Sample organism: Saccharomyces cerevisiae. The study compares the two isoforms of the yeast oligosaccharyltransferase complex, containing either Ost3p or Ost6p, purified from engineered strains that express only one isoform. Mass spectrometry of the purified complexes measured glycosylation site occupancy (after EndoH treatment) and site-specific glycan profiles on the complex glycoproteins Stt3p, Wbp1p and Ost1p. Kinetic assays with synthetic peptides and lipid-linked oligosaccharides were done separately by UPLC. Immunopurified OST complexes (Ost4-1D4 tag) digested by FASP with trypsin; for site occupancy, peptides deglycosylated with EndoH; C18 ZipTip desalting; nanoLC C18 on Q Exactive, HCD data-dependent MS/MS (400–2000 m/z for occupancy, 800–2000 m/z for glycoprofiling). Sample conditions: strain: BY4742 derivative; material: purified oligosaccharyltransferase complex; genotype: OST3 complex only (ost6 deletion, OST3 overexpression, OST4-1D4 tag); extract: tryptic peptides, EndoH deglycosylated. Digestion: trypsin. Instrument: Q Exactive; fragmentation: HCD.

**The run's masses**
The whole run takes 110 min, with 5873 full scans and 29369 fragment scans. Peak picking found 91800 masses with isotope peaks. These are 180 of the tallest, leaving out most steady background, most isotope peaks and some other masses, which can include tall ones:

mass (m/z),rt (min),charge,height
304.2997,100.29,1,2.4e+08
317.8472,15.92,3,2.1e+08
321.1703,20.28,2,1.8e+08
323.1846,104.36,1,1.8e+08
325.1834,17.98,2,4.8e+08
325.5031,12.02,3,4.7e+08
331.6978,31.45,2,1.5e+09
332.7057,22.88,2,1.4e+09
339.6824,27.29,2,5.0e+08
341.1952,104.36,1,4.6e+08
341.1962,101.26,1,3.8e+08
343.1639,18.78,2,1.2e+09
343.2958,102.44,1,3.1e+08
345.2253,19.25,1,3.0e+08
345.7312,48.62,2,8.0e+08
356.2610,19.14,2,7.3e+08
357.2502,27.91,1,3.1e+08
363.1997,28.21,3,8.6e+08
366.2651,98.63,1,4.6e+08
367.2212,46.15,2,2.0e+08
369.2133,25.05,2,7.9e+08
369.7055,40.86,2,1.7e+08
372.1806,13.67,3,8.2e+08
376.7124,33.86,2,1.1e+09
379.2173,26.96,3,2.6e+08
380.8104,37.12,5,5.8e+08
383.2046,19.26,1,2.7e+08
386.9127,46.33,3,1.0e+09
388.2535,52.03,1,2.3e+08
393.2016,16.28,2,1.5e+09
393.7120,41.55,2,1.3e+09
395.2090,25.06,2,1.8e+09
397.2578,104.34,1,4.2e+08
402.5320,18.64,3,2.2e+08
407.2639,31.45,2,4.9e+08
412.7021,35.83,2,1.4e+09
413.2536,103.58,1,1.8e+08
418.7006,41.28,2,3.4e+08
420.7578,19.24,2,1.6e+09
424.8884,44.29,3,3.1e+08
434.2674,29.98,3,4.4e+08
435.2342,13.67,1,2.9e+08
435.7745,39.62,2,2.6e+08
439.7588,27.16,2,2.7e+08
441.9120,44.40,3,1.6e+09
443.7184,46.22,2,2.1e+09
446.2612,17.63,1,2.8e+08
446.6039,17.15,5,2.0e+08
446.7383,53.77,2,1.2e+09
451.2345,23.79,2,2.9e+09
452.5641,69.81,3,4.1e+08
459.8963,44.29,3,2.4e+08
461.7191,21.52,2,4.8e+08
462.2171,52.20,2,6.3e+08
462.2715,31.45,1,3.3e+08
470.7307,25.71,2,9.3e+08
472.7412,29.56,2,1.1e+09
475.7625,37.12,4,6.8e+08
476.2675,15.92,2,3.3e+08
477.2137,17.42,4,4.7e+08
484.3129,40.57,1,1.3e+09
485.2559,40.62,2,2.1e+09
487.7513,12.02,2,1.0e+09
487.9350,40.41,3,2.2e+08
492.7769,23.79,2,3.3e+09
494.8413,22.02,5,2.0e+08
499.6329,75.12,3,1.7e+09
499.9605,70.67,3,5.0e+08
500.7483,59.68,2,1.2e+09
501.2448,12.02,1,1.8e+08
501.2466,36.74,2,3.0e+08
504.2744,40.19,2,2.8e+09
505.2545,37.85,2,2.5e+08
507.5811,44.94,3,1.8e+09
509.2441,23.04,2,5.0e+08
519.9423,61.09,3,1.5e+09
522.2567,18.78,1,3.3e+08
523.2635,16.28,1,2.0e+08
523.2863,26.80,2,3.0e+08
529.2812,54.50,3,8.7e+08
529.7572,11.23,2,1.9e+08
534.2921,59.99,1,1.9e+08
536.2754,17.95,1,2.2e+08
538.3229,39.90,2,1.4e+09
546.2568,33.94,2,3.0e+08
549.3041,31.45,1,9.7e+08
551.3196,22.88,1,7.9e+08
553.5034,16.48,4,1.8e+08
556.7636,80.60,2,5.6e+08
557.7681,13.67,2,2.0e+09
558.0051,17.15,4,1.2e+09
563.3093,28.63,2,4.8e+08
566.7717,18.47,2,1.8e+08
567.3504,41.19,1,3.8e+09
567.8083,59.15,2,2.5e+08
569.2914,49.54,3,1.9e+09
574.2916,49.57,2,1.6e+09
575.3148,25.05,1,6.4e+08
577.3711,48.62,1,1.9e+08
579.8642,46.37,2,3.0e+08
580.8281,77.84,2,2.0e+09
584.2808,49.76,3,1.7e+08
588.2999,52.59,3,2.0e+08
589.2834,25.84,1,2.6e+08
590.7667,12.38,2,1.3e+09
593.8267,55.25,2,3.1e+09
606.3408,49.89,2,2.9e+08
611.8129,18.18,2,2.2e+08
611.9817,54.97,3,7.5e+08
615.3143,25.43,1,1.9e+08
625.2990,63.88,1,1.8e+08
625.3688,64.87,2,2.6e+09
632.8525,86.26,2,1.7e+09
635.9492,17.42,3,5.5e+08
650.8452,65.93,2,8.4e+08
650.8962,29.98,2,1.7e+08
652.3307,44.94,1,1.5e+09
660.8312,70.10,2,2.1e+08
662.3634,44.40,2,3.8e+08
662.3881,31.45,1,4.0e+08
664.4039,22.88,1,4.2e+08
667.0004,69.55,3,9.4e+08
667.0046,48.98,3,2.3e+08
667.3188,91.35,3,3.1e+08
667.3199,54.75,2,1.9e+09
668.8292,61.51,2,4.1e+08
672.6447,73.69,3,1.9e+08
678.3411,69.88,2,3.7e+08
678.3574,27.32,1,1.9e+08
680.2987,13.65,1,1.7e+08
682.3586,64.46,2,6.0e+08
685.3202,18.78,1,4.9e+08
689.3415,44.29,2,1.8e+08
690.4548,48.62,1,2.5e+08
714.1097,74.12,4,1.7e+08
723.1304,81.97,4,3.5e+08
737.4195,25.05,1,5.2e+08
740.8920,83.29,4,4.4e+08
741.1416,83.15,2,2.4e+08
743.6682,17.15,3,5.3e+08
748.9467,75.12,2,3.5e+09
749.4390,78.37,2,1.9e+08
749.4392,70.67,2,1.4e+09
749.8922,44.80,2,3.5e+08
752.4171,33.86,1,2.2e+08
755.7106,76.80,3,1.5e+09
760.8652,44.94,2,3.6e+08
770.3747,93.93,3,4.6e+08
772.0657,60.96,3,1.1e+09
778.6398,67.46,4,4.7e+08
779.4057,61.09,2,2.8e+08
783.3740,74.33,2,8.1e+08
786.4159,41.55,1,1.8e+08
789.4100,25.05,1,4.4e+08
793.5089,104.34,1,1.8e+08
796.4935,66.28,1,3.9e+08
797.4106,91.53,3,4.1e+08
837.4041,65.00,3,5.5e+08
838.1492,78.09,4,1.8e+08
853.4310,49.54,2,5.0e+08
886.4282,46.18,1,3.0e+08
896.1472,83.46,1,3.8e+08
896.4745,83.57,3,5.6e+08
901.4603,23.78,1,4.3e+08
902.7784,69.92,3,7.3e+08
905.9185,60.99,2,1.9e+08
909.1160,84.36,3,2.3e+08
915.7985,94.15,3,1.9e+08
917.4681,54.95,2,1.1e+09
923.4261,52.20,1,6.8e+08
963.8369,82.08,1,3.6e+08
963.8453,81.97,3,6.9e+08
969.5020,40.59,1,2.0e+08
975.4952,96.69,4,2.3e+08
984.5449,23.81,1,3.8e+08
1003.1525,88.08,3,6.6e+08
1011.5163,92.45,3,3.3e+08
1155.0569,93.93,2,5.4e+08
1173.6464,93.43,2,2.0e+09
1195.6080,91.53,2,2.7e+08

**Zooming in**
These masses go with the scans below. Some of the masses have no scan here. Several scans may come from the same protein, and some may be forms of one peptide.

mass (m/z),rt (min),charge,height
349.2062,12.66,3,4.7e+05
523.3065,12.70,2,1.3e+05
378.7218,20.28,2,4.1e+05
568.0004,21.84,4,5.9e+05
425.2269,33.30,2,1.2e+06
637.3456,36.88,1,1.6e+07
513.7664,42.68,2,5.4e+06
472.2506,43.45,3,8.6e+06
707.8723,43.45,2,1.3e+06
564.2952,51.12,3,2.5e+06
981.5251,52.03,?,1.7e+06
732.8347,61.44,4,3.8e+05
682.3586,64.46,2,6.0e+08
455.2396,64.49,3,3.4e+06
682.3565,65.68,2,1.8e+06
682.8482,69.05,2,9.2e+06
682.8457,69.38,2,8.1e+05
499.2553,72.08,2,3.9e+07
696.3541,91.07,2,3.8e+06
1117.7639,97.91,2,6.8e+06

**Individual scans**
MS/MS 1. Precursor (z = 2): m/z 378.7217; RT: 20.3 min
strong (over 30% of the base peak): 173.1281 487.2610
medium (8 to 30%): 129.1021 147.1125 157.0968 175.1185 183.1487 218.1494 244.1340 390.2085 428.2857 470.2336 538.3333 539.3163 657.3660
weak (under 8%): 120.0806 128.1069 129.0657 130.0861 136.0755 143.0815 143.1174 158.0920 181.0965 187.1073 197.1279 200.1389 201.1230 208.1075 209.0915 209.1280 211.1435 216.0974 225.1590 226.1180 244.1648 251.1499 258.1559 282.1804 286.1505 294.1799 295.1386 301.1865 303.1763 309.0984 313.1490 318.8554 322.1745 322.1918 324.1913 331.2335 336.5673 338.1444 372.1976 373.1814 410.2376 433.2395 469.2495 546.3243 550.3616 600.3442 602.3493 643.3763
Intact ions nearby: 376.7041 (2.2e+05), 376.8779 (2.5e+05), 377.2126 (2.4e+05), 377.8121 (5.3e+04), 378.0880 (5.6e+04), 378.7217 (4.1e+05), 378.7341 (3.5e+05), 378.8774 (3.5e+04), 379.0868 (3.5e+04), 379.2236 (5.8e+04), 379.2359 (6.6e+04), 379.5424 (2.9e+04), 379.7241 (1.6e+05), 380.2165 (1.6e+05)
Peptide call: VGIPSQR
Reliability: very high, 99%
Lower-ranked matches: none close
Source protein: tRNA threonylcarbamoyladenosine dehydratase 2 (TCD2, P36101)
Peak annotations: 129.10 is a2, 157.10 is b2, 158.09 is y1-NH3, 175.12 is y1, 183.15 is internal IP-CO, 211.14 is internal IP, 216.10 is internal SQ, 244.13 is y4^2, 286.15 is y2-NH3, 295.14 is internal PSQ-H2O, 303.18 is y2, 313.15 is internal PSQ, 372.20 is y3-H2O, 373.18 is y3-NH3, 390.21 is y3, 469.25 is y4-H2O, 470.23 is y4-NH3, 487.26 is y4, 600.34 is y5, 657.37 is y6

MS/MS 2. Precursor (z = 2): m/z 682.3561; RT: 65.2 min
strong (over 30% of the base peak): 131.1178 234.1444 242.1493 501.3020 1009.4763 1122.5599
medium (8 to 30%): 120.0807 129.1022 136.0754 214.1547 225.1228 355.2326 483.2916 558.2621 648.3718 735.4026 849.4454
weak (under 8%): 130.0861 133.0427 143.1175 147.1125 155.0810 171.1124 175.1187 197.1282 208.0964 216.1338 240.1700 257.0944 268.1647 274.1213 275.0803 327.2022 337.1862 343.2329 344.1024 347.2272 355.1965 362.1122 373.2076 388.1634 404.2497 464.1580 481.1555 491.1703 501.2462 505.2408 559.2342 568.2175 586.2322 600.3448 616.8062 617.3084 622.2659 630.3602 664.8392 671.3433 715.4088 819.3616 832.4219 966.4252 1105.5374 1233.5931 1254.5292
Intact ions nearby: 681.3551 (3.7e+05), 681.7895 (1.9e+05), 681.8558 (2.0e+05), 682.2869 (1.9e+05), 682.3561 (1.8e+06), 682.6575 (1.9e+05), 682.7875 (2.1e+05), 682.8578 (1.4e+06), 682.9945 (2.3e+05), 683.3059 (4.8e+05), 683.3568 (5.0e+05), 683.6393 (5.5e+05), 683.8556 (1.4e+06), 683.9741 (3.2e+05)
Peptide call: LQLC(cam)NSFPGISK
Reliability: very high, 99%
Lower-ranked matches: none close
Source protein: Dolichyl-diphosphooligosaccharide--protein glycosyltransferase subunit OST2 (OST2, P46964)
Peak annotations: 120.08 is Imm-F, 129.10 is y1-H2O, 130.09 is y1-NH3, 133.04 is Imm-C(cam), 143.12 is internal GI-CO, 147.11 is y1, 155.08 is internal PG, 171.11 is internal GI, 214.15 is a2, 216.13 is y2-H2O, 225.12 is b2-NH3, 234.14 is y2, 242.15 is b2, 268.16 is internal PGI, 274.12 is internal LC(cam), 275.08 is internal C(cam)N, 344.10 is internal C(cam)NS-H2O, 347.23 is y3, 355.20 is internal PGIS, 355.23 is b3, 362.11 is internal C(cam)NS, 388.16 is internal LC(cam)N, 404.25 is y4, 483.29 is y5-H2O, 501.30 is y5, 505.24 is y9^2, 616.81 is y11-H2O^2, 630.36 is y6-H2O, 648.37 is y6, 735.40 is y7, 832.42 is y8-NH3, 849.45 is y8, 1009.48 is y9, 1105.54 is y10-NH3, 1122.56 is y10, 1233.59 is y11-NH3

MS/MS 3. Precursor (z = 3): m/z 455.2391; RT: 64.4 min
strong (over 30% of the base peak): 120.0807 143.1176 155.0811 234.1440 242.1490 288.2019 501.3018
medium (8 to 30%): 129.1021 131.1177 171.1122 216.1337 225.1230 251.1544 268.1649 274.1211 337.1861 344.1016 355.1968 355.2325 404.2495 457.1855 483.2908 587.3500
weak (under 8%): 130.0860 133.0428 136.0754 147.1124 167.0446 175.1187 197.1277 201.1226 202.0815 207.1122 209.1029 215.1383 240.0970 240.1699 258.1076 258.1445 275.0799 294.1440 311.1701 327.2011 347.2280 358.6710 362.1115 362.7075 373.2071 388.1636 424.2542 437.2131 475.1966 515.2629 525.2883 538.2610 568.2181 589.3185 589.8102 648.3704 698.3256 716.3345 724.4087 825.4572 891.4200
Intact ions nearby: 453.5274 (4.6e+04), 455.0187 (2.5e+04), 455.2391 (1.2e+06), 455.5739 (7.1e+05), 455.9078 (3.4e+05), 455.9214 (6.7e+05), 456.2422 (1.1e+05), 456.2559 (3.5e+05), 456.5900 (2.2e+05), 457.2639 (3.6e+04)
Same neutral mass as scan 2, at another charge. The peaks in common include that scan's b2, b3, y1, y2, y3, y4, y5 and y6.
Peptide call: LQLC(cam)NSFPGISK
Reliability: very high, 99%
Lower-ranked matches: none close
Source protein: Dolichyl-diphosphooligosaccharide--protein glycosyltransferase subunit OST2 (OST2, P46964)
Peak annotations: 120.08 is Imm-F, 129.10 is y1-H2O, 130.09 is y1-NH3, 133.04 is Imm-C(cam), 143.12 is internal GI-CO, 147.11 is y1, 155.08 is internal PG, 171.11 is internal GI, 201.12 is internal IS, 202.08 is internal NS, 216.13 is y2-H2O, 225.12 is b2-NH3, 234.14 is y2, 242.15 is b2, 251.15 is y5^2, 258.14 is internal GIS, 268.16 is internal PGI, 274.12 is internal LC(cam), 275.08 is internal C(cam)N, 344.10 is internal C(cam)NS-H2O, 347.23 is y3, 355.20 is internal PGIS, 355.23 is b3, 362.11 is internal C(cam)NS, 388.16 is internal LC(cam)N, 404.25 is y4, 475.20 is internal LC(cam)NS, 483.29 is y5-H2O, 501.30 is y5, 515.26 is b4, 648.37 is y6, 698.33 is b6-H2O, 716.33 is b6

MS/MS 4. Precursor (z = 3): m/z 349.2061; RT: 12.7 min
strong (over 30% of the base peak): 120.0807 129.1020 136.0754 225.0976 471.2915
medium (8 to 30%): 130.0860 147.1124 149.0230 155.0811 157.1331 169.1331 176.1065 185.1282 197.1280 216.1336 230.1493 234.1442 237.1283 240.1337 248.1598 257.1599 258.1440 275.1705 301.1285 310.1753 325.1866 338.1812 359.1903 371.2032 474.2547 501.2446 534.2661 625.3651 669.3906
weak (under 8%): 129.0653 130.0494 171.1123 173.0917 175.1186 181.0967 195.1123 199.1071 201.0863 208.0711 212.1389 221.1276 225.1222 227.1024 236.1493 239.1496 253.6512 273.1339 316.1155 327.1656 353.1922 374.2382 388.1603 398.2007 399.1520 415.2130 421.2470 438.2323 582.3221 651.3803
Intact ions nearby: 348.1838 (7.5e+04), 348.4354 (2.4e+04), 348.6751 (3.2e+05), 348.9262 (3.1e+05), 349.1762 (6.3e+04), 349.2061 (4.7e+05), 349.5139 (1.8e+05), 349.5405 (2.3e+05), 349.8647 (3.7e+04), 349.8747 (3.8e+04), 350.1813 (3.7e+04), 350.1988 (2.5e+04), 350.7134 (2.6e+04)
Peptide call: FTKPTPVQK
Reliability: high, 95%
Lower-ranked matches: none close
Source protein: ATP-dependent RNA helicase DED1 (DED1, P06634) (or a close relative)
Peak annotations: 120.08 is Imm-F, 129.10 is y1-H2O, 130.09 is y1-NH3, 147.11 is y1, 221.13 is a2, 236.15 is y4^2, 257.16 is y2-H2O, 258.14 is y2-NH3, 275.17 is y2, 325.19 is internal PVQ, 374.24 is y3, 471.29 is y4, 651.38 is y6-H2O, 669.39 is y6

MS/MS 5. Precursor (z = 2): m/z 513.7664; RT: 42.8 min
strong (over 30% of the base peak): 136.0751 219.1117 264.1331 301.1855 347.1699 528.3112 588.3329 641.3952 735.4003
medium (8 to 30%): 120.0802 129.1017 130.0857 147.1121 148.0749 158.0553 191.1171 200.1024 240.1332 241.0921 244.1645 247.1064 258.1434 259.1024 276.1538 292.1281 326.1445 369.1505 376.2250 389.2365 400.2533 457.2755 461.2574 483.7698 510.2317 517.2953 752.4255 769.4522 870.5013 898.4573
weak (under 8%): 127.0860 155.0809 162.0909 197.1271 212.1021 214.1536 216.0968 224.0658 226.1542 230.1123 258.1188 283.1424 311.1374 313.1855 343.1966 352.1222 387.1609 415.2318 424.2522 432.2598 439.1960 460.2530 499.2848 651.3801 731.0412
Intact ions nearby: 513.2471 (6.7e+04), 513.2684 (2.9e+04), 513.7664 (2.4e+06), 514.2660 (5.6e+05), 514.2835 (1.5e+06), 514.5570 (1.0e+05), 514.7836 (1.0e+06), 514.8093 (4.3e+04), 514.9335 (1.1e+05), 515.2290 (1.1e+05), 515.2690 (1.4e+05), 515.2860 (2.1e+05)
Peptide call: (cam)-AYFAQIEK
Reliability: high, 85%
Lower-ranked matches: none close
Source protein: Dolichyl-diphosphooligosaccharide--protein glycosyltransferase subunit OST2 (OST2, P46964)
Peak annotations: 120.08 is Imm-F, 129.10 is y1-H2O, 130.09 is y1-NH3, 136.08 is Imm-Y, 147.11 is y1, 191.12 is internal FA-CO, 200.10 is internal AQ, 219.11 is internal FA, 258.14 is y2-H2O, 264.13 is a2, 276.15 is y2, 283.14 is internal YF-CO, 292.13 is b2, 311.14 is internal YF, 313.19 is internal AQI, 347.17 is internal FAQ, 389.24 is y3, 439.20 is b3, 460.25 is internal FAQI, 499.28 is y4-H2O, 510.23 is b4, 517.30 is y4, 588.33 is y5, 735.40 is y6, 898.46 is y7

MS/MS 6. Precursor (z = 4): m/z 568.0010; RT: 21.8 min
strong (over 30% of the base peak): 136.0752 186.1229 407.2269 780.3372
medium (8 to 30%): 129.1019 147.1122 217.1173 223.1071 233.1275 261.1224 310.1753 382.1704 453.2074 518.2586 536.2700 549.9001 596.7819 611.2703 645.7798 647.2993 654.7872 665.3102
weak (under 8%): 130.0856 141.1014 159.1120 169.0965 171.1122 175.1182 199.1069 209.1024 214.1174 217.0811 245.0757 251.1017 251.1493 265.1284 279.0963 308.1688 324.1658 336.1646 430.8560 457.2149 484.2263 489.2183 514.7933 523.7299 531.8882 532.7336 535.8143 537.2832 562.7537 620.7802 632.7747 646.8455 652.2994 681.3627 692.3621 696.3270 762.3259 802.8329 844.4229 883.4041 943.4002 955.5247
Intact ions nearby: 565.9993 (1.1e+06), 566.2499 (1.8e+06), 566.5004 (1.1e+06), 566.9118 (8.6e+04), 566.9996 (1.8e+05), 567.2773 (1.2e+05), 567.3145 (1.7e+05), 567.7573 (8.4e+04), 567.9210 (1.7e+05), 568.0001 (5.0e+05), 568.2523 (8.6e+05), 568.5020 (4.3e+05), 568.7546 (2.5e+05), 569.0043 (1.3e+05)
Peptide call: not identified

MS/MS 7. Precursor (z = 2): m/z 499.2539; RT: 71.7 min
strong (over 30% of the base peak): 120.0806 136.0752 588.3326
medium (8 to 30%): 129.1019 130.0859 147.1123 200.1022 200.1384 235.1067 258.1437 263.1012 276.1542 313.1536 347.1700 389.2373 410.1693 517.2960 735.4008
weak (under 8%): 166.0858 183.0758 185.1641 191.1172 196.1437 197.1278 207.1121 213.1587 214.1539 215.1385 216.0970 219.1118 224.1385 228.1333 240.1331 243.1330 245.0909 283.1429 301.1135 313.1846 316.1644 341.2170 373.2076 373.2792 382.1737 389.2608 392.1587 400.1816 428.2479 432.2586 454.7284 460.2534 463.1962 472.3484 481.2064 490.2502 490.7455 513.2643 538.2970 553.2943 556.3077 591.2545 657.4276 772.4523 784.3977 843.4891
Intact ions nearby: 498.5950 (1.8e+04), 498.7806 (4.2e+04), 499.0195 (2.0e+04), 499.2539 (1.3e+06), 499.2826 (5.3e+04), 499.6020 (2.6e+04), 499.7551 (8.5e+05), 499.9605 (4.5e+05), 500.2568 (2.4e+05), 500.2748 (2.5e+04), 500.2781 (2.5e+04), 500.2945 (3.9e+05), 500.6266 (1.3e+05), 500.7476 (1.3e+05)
Compared with scan 5, the neutral mass is about 29.02 Da lighter. Shared peaks include that scan's y1, y2, y3, y4, y5 and y6. Shifted by that mass: that scan's b2 to 263.10, b3 to 410.17, b4 to 481.21.
Peptide call: (fo)-AYFAQIEK
Reliability: high, 85%
Lower-ranked matches: none close
Source protein: Dolichyl-diphosphooligosaccharide--protein glycosyltransferase subunit OST2 (OST2, P46964)
Peak annotations: 120.08 is Imm-F, 129.10 is y1-H2O, 130.09 is y1-NH3, 136.08 is Imm-Y, 147.11 is y1, 191.12 is internal FA-CO, 200.10 is internal AQ, 215.14 is internal IE-CO, 219.11 is internal FA, 235.11 is a2, 243.13 is internal IE, 245.09 is b2-H2O, 258.14 is y2-H2O, 263.10 is b2, 276.15 is y2, 313.18 is internal AQI, 347.17 is internal FAQ, 382.17 is a3, 389.24 is y3, 392.16 is b3-H2O, 410.17 is b3, 460.25 is internal FAQI, 463.20 is b4-H2O, 481.21 is b4, 490.25 is precursor-H2O^2, 517.30 is y4, 588.33 is y5, 591.25 is b5-H2O, 735.40 is y6

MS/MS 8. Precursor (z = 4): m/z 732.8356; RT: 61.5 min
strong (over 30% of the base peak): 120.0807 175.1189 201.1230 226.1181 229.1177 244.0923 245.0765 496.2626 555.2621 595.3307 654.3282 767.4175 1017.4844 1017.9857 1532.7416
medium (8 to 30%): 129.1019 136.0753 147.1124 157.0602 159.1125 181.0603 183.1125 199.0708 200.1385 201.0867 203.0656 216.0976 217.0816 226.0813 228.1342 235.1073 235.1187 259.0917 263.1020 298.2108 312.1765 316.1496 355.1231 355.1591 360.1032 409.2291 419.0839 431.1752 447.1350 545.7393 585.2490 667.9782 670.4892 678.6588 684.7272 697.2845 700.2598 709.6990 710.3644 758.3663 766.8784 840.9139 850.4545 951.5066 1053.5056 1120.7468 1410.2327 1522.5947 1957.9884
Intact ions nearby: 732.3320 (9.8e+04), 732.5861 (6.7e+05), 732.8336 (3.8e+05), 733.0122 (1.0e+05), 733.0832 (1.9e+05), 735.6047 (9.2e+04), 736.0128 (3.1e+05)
Peptide call: VESDEDFAPQEFPHTDTDVIVNEHR via the M+2 peak
Reliability: high, 90%
Lower-ranked matches: none close
Source protein: CDP-diacylglycerol--serine O-phosphatidyltransferase (CHO1, P08456)
Peak annotations: 120.08 is Imm-F, 175.12 is y1, 199.07 is internal ES-H2O, 201.12 is a2, 203.07 is internal SD, 216.10 is internal NE-CO, 217.08 is internal ES, 226.08 is internal NE-H2O, 226.12 is internal PQ, 229.12 is b2, 235.11 is internal DF-CO, 235.12 is internal PH, 244.09 is internal NE, 245.08 is internal DE, 263.10 is internal DF, 312.18 is y2, 316.15 is b3, 355.16 is internal PQE, 360.10 is internal DED, 431.18 is b4, 447.14 is internal SDED, 555.26 is y4, 654.33 is y5, 678.66 is y17^3, 758.37 is y13-NH3^2, 766.88 is y13^2, 767.42 is y6, 1017.48 is y17^2, 1017.99 is y17^2+i, 1532.74 is y13

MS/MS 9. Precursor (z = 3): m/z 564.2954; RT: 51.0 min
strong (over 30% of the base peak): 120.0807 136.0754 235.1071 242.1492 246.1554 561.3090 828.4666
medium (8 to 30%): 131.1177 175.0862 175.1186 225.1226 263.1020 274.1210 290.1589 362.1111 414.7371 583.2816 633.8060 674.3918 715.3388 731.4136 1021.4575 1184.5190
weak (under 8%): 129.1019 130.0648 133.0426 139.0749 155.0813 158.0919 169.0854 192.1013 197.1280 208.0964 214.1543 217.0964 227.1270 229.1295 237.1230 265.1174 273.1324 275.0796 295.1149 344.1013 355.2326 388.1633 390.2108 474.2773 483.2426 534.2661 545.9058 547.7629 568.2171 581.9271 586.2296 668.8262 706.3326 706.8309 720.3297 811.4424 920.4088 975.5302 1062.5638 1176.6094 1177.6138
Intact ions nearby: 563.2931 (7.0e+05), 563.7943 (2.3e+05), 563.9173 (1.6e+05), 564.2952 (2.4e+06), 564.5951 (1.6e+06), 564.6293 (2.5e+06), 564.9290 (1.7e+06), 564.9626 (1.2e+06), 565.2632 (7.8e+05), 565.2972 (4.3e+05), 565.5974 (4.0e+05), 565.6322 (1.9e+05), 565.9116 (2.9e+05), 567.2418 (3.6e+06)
Relative to scan 2, the neutral mass is about 327.17 Da heavier. The peaks in common include that scan's b2 and b3. Shifted by that mass: that scan's y1 to 474.28 (y3 here), y2 to 561.31 (y4 here), y3 to 674.39 (y5 here), y4 to 731.41 (y6 here), y5 to 828.47 (y7 here).
Peptide call: LQLC(cam)NSFPGISK(cam)NR
Reliability: moderate, 75%
Lower-ranked matches: none close
Source protein: Dolichyl-diphosphooligosaccharide--protein glycosyltransferase subunit OST2 (OST2, P46964), if the peptide is right
Peak annotations: 120.08 is Imm-F, 133.04 is Imm-C(cam), 158.09 is y1-NH3, 175.12 is y1, 214.15 is a2, 225.12 is b2-NH3, 229.13 is y3-NH3^2, 242.15 is b2, 344.10 is internal C(cam)NS-H2O, 355.23 is b3, 362.11 is internal C(cam)NS, 388.16 is internal LC(cam)N, 414.74 is y7^2, 474.28 is y3, 561.31 is y4, 668.83 is y11^2, 674.39 is y5, 731.41 is y6, 811.44 is y7-NH3, 828.47 is y7, 975.53 is y8, 1062.56 is y9, 1176.61 is y10, 1177.61 is y10+i

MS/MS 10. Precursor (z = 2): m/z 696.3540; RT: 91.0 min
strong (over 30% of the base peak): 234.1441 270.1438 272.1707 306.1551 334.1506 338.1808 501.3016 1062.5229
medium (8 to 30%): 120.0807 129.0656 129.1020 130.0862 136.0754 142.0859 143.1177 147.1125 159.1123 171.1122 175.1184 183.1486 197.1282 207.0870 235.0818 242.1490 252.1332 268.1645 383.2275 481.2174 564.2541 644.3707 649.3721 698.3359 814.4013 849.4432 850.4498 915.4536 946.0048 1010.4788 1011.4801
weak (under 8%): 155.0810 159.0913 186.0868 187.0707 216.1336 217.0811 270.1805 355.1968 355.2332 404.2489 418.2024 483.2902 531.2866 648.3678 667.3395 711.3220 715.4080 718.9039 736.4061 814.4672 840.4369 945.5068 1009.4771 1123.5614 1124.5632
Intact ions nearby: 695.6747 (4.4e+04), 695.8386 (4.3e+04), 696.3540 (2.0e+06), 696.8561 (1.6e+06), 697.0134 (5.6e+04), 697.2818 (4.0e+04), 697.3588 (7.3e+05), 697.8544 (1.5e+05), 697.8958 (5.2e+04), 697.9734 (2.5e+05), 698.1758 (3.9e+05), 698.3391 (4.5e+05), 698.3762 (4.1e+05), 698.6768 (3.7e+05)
Relative to scan 2, the neutral mass is about 28.00 Da heavier. Recurring here: that scan's y1, y2, y4, y5, y6, y8 and y9. Moved by the same mass: that scan's b2 to 270.14, b3 to 383.23.
Peptide call: (fo)-LQLC(cam)NSFPGISK
Reliability: high, 90%
Lower-ranked matches: none close
Source protein: Dolichyl-diphosphooligosaccharide--protein glycosyltransferase subunit OST2 (OST2, P46964)
Peak annotations: 120.08 is Imm-F, 129.10 is y1-H2O, 130.09 is y1-NH3, 142.09 is b1, 147.11 is y1, 216.13 is y2-H2O, 234.14 is y2, 242.15 is a2, 252.13 is b2-H2O, 268.16 is internal PGI, 270.14 is b2, 355.20 is internal PGIS, 355.23 is a3, 383.23 is b3, 404.25 is y4, 483.29 is y5-H2O, 501.30 is y5, 648.37 is y6, 849.44 is y8, 1009.48 is y9

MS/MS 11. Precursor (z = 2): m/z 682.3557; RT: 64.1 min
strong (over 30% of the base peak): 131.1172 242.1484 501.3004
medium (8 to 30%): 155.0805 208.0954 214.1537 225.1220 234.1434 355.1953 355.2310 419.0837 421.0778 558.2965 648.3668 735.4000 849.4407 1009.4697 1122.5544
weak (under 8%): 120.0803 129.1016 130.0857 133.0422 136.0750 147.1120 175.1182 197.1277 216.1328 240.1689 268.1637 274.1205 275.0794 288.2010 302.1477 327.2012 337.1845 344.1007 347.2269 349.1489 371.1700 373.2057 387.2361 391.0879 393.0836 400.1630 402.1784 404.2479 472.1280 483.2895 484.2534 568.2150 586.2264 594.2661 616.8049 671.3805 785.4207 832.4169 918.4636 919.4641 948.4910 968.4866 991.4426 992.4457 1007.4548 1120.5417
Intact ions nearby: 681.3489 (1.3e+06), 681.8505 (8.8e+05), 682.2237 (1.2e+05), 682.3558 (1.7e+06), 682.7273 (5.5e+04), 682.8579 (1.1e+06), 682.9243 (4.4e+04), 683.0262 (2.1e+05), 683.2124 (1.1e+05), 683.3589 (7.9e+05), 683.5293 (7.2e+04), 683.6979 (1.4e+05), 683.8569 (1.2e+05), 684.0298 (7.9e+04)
The same precursor as scan 2. The peaks in common include that scan's y3, y4, y5, y6, y7, y8, y9 and y10.
Peptide call: LQLC(cam)NSFPGISK
Reliability: very high, 99%
Lower-ranked matches: none close
Source protein: Dolichyl-diphosphooligosaccharide--protein glycosyltransferase subunit OST2 (OST2, P46964)
Peak annotations: 120.08 is Imm-F, 129.10 is y1-H2O, 130.09 is y1-NH3, 133.04 is Imm-C(cam), 147.11 is y1, 155.08 is internal PG, 214.15 is a2, 216.13 is y2-H2O, 225.12 is b2-NH3, 234.14 is y2, 242.15 is b2, 268.16 is internal PGI, 274.12 is internal LC(cam), 275.08 is internal C(cam)N, 302.15 is internal FPG, 347.23 is y3, 349.15 is internal NSF, 355.20 is internal PGIS, 355.23 is b3, 402.18 is internal QLC(cam), 404.25 is y4, 483.29 is y5-H2O, 501.30 is y5, 616.80 is y11-H2O^2, 648.37 is y6, 735.40 is y7, 832.42 is y8-NH3, 849.44 is y8, 992.45 is y9-NH3, 1009.47 is y9, 1122.55 is y10

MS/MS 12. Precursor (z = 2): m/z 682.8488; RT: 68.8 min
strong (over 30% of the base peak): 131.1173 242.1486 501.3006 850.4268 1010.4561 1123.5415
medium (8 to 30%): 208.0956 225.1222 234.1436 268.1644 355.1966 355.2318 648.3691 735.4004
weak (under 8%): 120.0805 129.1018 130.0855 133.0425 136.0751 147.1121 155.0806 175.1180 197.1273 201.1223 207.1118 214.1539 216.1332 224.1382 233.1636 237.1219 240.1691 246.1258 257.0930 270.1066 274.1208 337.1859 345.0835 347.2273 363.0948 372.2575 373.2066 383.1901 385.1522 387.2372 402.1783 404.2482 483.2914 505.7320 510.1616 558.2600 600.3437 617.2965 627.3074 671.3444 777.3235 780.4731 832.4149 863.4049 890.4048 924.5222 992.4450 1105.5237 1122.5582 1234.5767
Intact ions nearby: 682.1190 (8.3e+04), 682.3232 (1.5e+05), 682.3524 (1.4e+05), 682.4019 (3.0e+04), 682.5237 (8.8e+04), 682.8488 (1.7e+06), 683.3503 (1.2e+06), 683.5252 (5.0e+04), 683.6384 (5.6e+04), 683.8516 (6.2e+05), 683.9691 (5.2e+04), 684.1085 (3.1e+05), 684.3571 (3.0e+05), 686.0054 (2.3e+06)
Relative to scan 2, this peptide measures about 0.99 Da heavier. Shared peaks include that scan's b3, y1, y2, y3, y4, y5, y6 and y7. Shifted by that mass, divided by the ion's charge: scan 2's y8 to 850.43, y9 to 1010.46, y9^2 to 505.73, y10 to 1123.54.
Peptide call: LQLC(cam)N(deam)SFPGISK
Reliability: very high, 99%
Lower-ranked matches: none close
Source protein: Dolichyl-diphosphooligosaccharide--protein glycosyltransferase subunit OST2 (OST2, P46964)
Peak annotations: 120.08 is Imm-F, 129.10 is y1-H2O, 130.09 is y1-NH3, 133.04 is Imm-C(cam), 147.11 is y1, 155.08 is internal PG, 201.12 is internal IS, 214.15 is a2, 216.13 is y2-H2O, 224.14 is b2-H2O, 225.12 is b2-NH3, 234.14 is y2, 242.15 is b2, 246.13 is internal LC(cam)-CO, 268.16 is internal PGI, 274.12 is internal LC(cam), 345.08 is internal C(cam)N(deam)S-H2O, 347.23 is y3, 355.20 is internal PGIS, 355.23 is b3, 363.09 is internal C(cam)N(deam)S, 402.18 is internal QLC(cam), 404.25 is y4, 483.29 is y5-H2O, 501.30 is y5, 505.73 is y9^2, 510.16 is internal C(cam)N(deam)SF, 617.30 is y11-H2O^2, 648.37 is y6, 735.40 is y7, 832.41 is y8-H2O, 850.43 is y8, 992.45 is y9-H2O, 1010.46 is y9, 1105.52 is y10-H2O, 1123.54 is y10, 1234.58 is y11-NH3

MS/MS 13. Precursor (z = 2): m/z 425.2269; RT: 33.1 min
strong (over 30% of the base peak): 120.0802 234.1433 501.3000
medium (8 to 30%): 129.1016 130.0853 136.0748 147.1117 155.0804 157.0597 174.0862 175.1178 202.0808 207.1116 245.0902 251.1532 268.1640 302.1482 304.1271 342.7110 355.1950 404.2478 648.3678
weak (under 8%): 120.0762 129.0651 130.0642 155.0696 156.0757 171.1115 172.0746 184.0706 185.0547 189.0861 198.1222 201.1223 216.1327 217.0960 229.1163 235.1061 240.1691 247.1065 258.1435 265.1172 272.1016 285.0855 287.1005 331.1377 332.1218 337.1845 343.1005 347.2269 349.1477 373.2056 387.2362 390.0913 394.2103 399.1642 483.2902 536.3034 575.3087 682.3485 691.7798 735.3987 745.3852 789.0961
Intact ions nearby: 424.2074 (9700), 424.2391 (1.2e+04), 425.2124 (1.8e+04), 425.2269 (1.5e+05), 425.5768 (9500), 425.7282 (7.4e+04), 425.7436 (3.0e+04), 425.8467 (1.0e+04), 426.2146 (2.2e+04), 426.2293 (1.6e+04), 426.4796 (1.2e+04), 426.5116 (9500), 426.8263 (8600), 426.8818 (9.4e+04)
Relative to scan 3, the neutral mass is about 514.26 Da lighter. Recurring here: scan 3's y1, y2, y3, y4, y5, y5^2 and y6. Moved by the same mass: scan 3's b6 to 202.08 (b2 here).
Peptide call: NSFPGISK
Reliability: very high, 99%
Lower-ranked matches: none close
Source protein: Dolichyl-diphosphooligosaccharide--protein glycosyltransferase subunit OST2 (OST2, P46964)
Peak annotations: 120.08 is Imm-F, 129.10 is y1-H2O, 130.09 is y1-NH3, 147.11 is y1, 155.08 is internal PG, 171.11 is internal GI, 174.09 is a2, 184.07 is b2-H2O, 185.05 is b2-NH3, 201.12 is internal IS, 202.08 is b2, 207.11 is internal SF-CO, 216.13 is y2-H2O, 217.10 is internal SF-H2O, 234.14 is y2, 235.11 is internal SF, 251.15 is y5^2, 258.14 is internal GIS, 268.16 is internal PGI, 302.15 is internal FPG, 331.14 is b3-H2O, 332.12 is b3-NH3, 347.23 is y3, 349.15 is b3, 355.20 is internal PGIS, 404.25 is y4, 483.29 is y5-H2O, 501.30 is y5, 648.37 is y6, 735.40 is y7

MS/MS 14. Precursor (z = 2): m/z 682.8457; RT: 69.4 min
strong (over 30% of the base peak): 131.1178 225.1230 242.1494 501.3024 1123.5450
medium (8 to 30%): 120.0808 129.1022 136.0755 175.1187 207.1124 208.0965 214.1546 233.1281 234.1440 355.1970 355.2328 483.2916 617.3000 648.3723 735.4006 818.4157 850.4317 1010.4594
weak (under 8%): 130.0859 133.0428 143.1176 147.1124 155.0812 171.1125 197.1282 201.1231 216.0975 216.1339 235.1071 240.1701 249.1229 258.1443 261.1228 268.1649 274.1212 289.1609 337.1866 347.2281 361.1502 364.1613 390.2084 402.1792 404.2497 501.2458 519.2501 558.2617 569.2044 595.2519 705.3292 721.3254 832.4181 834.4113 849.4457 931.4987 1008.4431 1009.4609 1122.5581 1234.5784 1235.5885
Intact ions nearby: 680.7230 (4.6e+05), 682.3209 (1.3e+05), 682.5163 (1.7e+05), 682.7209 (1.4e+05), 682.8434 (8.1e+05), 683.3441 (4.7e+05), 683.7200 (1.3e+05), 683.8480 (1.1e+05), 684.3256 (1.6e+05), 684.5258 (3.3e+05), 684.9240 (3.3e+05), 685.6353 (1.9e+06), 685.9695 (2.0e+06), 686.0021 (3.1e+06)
The same precursor as scan 12. Recurring here: that scan's y3, y4, y5, y6, y7, y8, y9 and y10.
Peptide call: LQLC(cam)N(deam)SFPGISK
Reliability: very high, 99%
Lower-ranked matches: none close
Source protein: Dolichyl-diphosphooligosaccharide--protein glycosyltransferase subunit OST2 (OST2, P46964)
Peak annotations: 120.08 is Imm-F, 129.10 is y1-H2O, 130.09 is y1-NH3, 133.04 is Imm-C(cam), 143.12 is internal GI-CO, 147.11 is y1, 155.08 is internal PG, 171.11 is internal GI, 201.12 is internal IS, 207.11 is internal SF-CO, 214.15 is a2, 216.13 is y2-H2O, 225.12 is b2-NH3, 234.14 is y2, 235.11 is internal SF, 242.15 is b2, 258.14 is internal GIS, 268.16 is internal PGI, 274.12 is internal LC(cam), 347.23 is y3, 355.20 is internal PGIS, 355.23 is b3, 402.18 is internal QLC(cam), 404.25 is y4, 483.29 is y5-H2O, 501.30 is y5, 617.30 is y11-H2O^2, 648.37 is y6, 735.40 is y7, 832.42 is y8-H2O, 850.43 is y8, 1010.46 is y9, 1123.55 is y10, 1234.58 is y11-NH3, 1235.59 is y11-NH3+i

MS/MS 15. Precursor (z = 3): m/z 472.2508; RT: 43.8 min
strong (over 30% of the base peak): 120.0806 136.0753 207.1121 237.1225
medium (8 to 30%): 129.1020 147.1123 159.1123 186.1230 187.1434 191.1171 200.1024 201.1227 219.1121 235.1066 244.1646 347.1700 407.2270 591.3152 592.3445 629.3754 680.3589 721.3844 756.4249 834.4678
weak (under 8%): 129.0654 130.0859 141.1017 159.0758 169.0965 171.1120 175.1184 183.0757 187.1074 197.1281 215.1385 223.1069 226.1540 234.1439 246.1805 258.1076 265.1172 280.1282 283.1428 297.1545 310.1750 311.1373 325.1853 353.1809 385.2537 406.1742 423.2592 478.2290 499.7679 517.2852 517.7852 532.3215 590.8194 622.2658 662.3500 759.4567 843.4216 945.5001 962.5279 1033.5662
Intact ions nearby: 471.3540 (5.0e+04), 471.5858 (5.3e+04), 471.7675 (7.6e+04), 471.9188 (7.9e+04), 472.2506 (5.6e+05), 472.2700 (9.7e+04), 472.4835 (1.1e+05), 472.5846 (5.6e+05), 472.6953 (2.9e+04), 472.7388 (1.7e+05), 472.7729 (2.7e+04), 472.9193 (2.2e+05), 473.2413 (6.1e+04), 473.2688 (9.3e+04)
Peptide call: AYFAQIEK(cam)YPK
Reliability: high, 90%
Lower-ranked matches: none close
Source protein: Dolichyl-diphosphooligosaccharide--protein glycosyltransferase subunit OST2 (OST2, P46964)
Peak annotations: 120.08 is Imm-F, 129.10 is y1-H2O, 130.09 is y1-NH3, 136.08 is Imm-Y, 147.11 is y1, 191.12 is internal FA-CO, 200.10 is internal AQ, 207.11 is a2, 219.11 is internal FA, 226.15 is y2-H2O, 235.11 is b2, 244.16 is y2, 283.14 is internal YF-CO, 311.14 is internal YF, 347.17 is internal FAQ, 407.23 is y3, 478.23 is internal EK(cam)Y, 517.29 is y8^2, 517.79 is y8^2+i, 590.82 is y9^2, 591.32 is internal IEK(cam)Y, 592.34 is y4, 721.38 is y5, 834.47 is y6, 945.50 is y7-NH3, 962.53 is y7, 1033.57 is y8

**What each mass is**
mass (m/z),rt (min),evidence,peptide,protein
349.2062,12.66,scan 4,FTKPTPVQK,DED1 (or a close relative)
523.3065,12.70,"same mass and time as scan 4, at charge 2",FTKPTPVQK,DED1 (or a close relative)
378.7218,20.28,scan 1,VGIPSQR,TCD2
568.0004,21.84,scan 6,unlabelled,-
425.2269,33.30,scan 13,NSFPGISK,OST2
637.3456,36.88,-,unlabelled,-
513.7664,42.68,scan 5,(cam)-AYFAQIEK,OST2
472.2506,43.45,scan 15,AYFAQIEK(cam)YPK,OST2
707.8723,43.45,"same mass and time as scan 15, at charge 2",AYFAQIEK(cam)YPK,OST2
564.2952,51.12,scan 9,LQLC(cam)NSFPGISK(cam)NR (uncertain),"OST2, if the peptide is right"
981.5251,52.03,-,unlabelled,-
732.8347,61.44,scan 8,VESDEDFAPQEFPHTDTDVIVNEHR via the M+2 peak,CHO1
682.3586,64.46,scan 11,LQLC(cam)NSFPGISK,OST2
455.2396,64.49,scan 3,LQLC(cam)NSFPGISK,OST2
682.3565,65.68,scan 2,LQLC(cam)NSFPGISK,OST2
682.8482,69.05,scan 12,LQLC(cam)N(deam)SFPGISK,OST2
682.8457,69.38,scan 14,LQLC(cam)N(deam)SFPGISK,OST2
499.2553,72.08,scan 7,(fo)-AYFAQIEK,OST2
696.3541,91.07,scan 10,(fo)-LQLC(cam)NSFPGISK,OST2
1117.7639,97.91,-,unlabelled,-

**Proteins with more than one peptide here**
- Scans 2, 3, 5, 7, 10, 11, 12, 13, 14 and 15: 4 peptides of Dolichyl-diphosphooligosaccharide--protein glycosyltransferase subunit OST2 (OST2, P46964). These scans cover residues 33-43 and 96-107 of its 130 residues. Scan 9 may belong here too.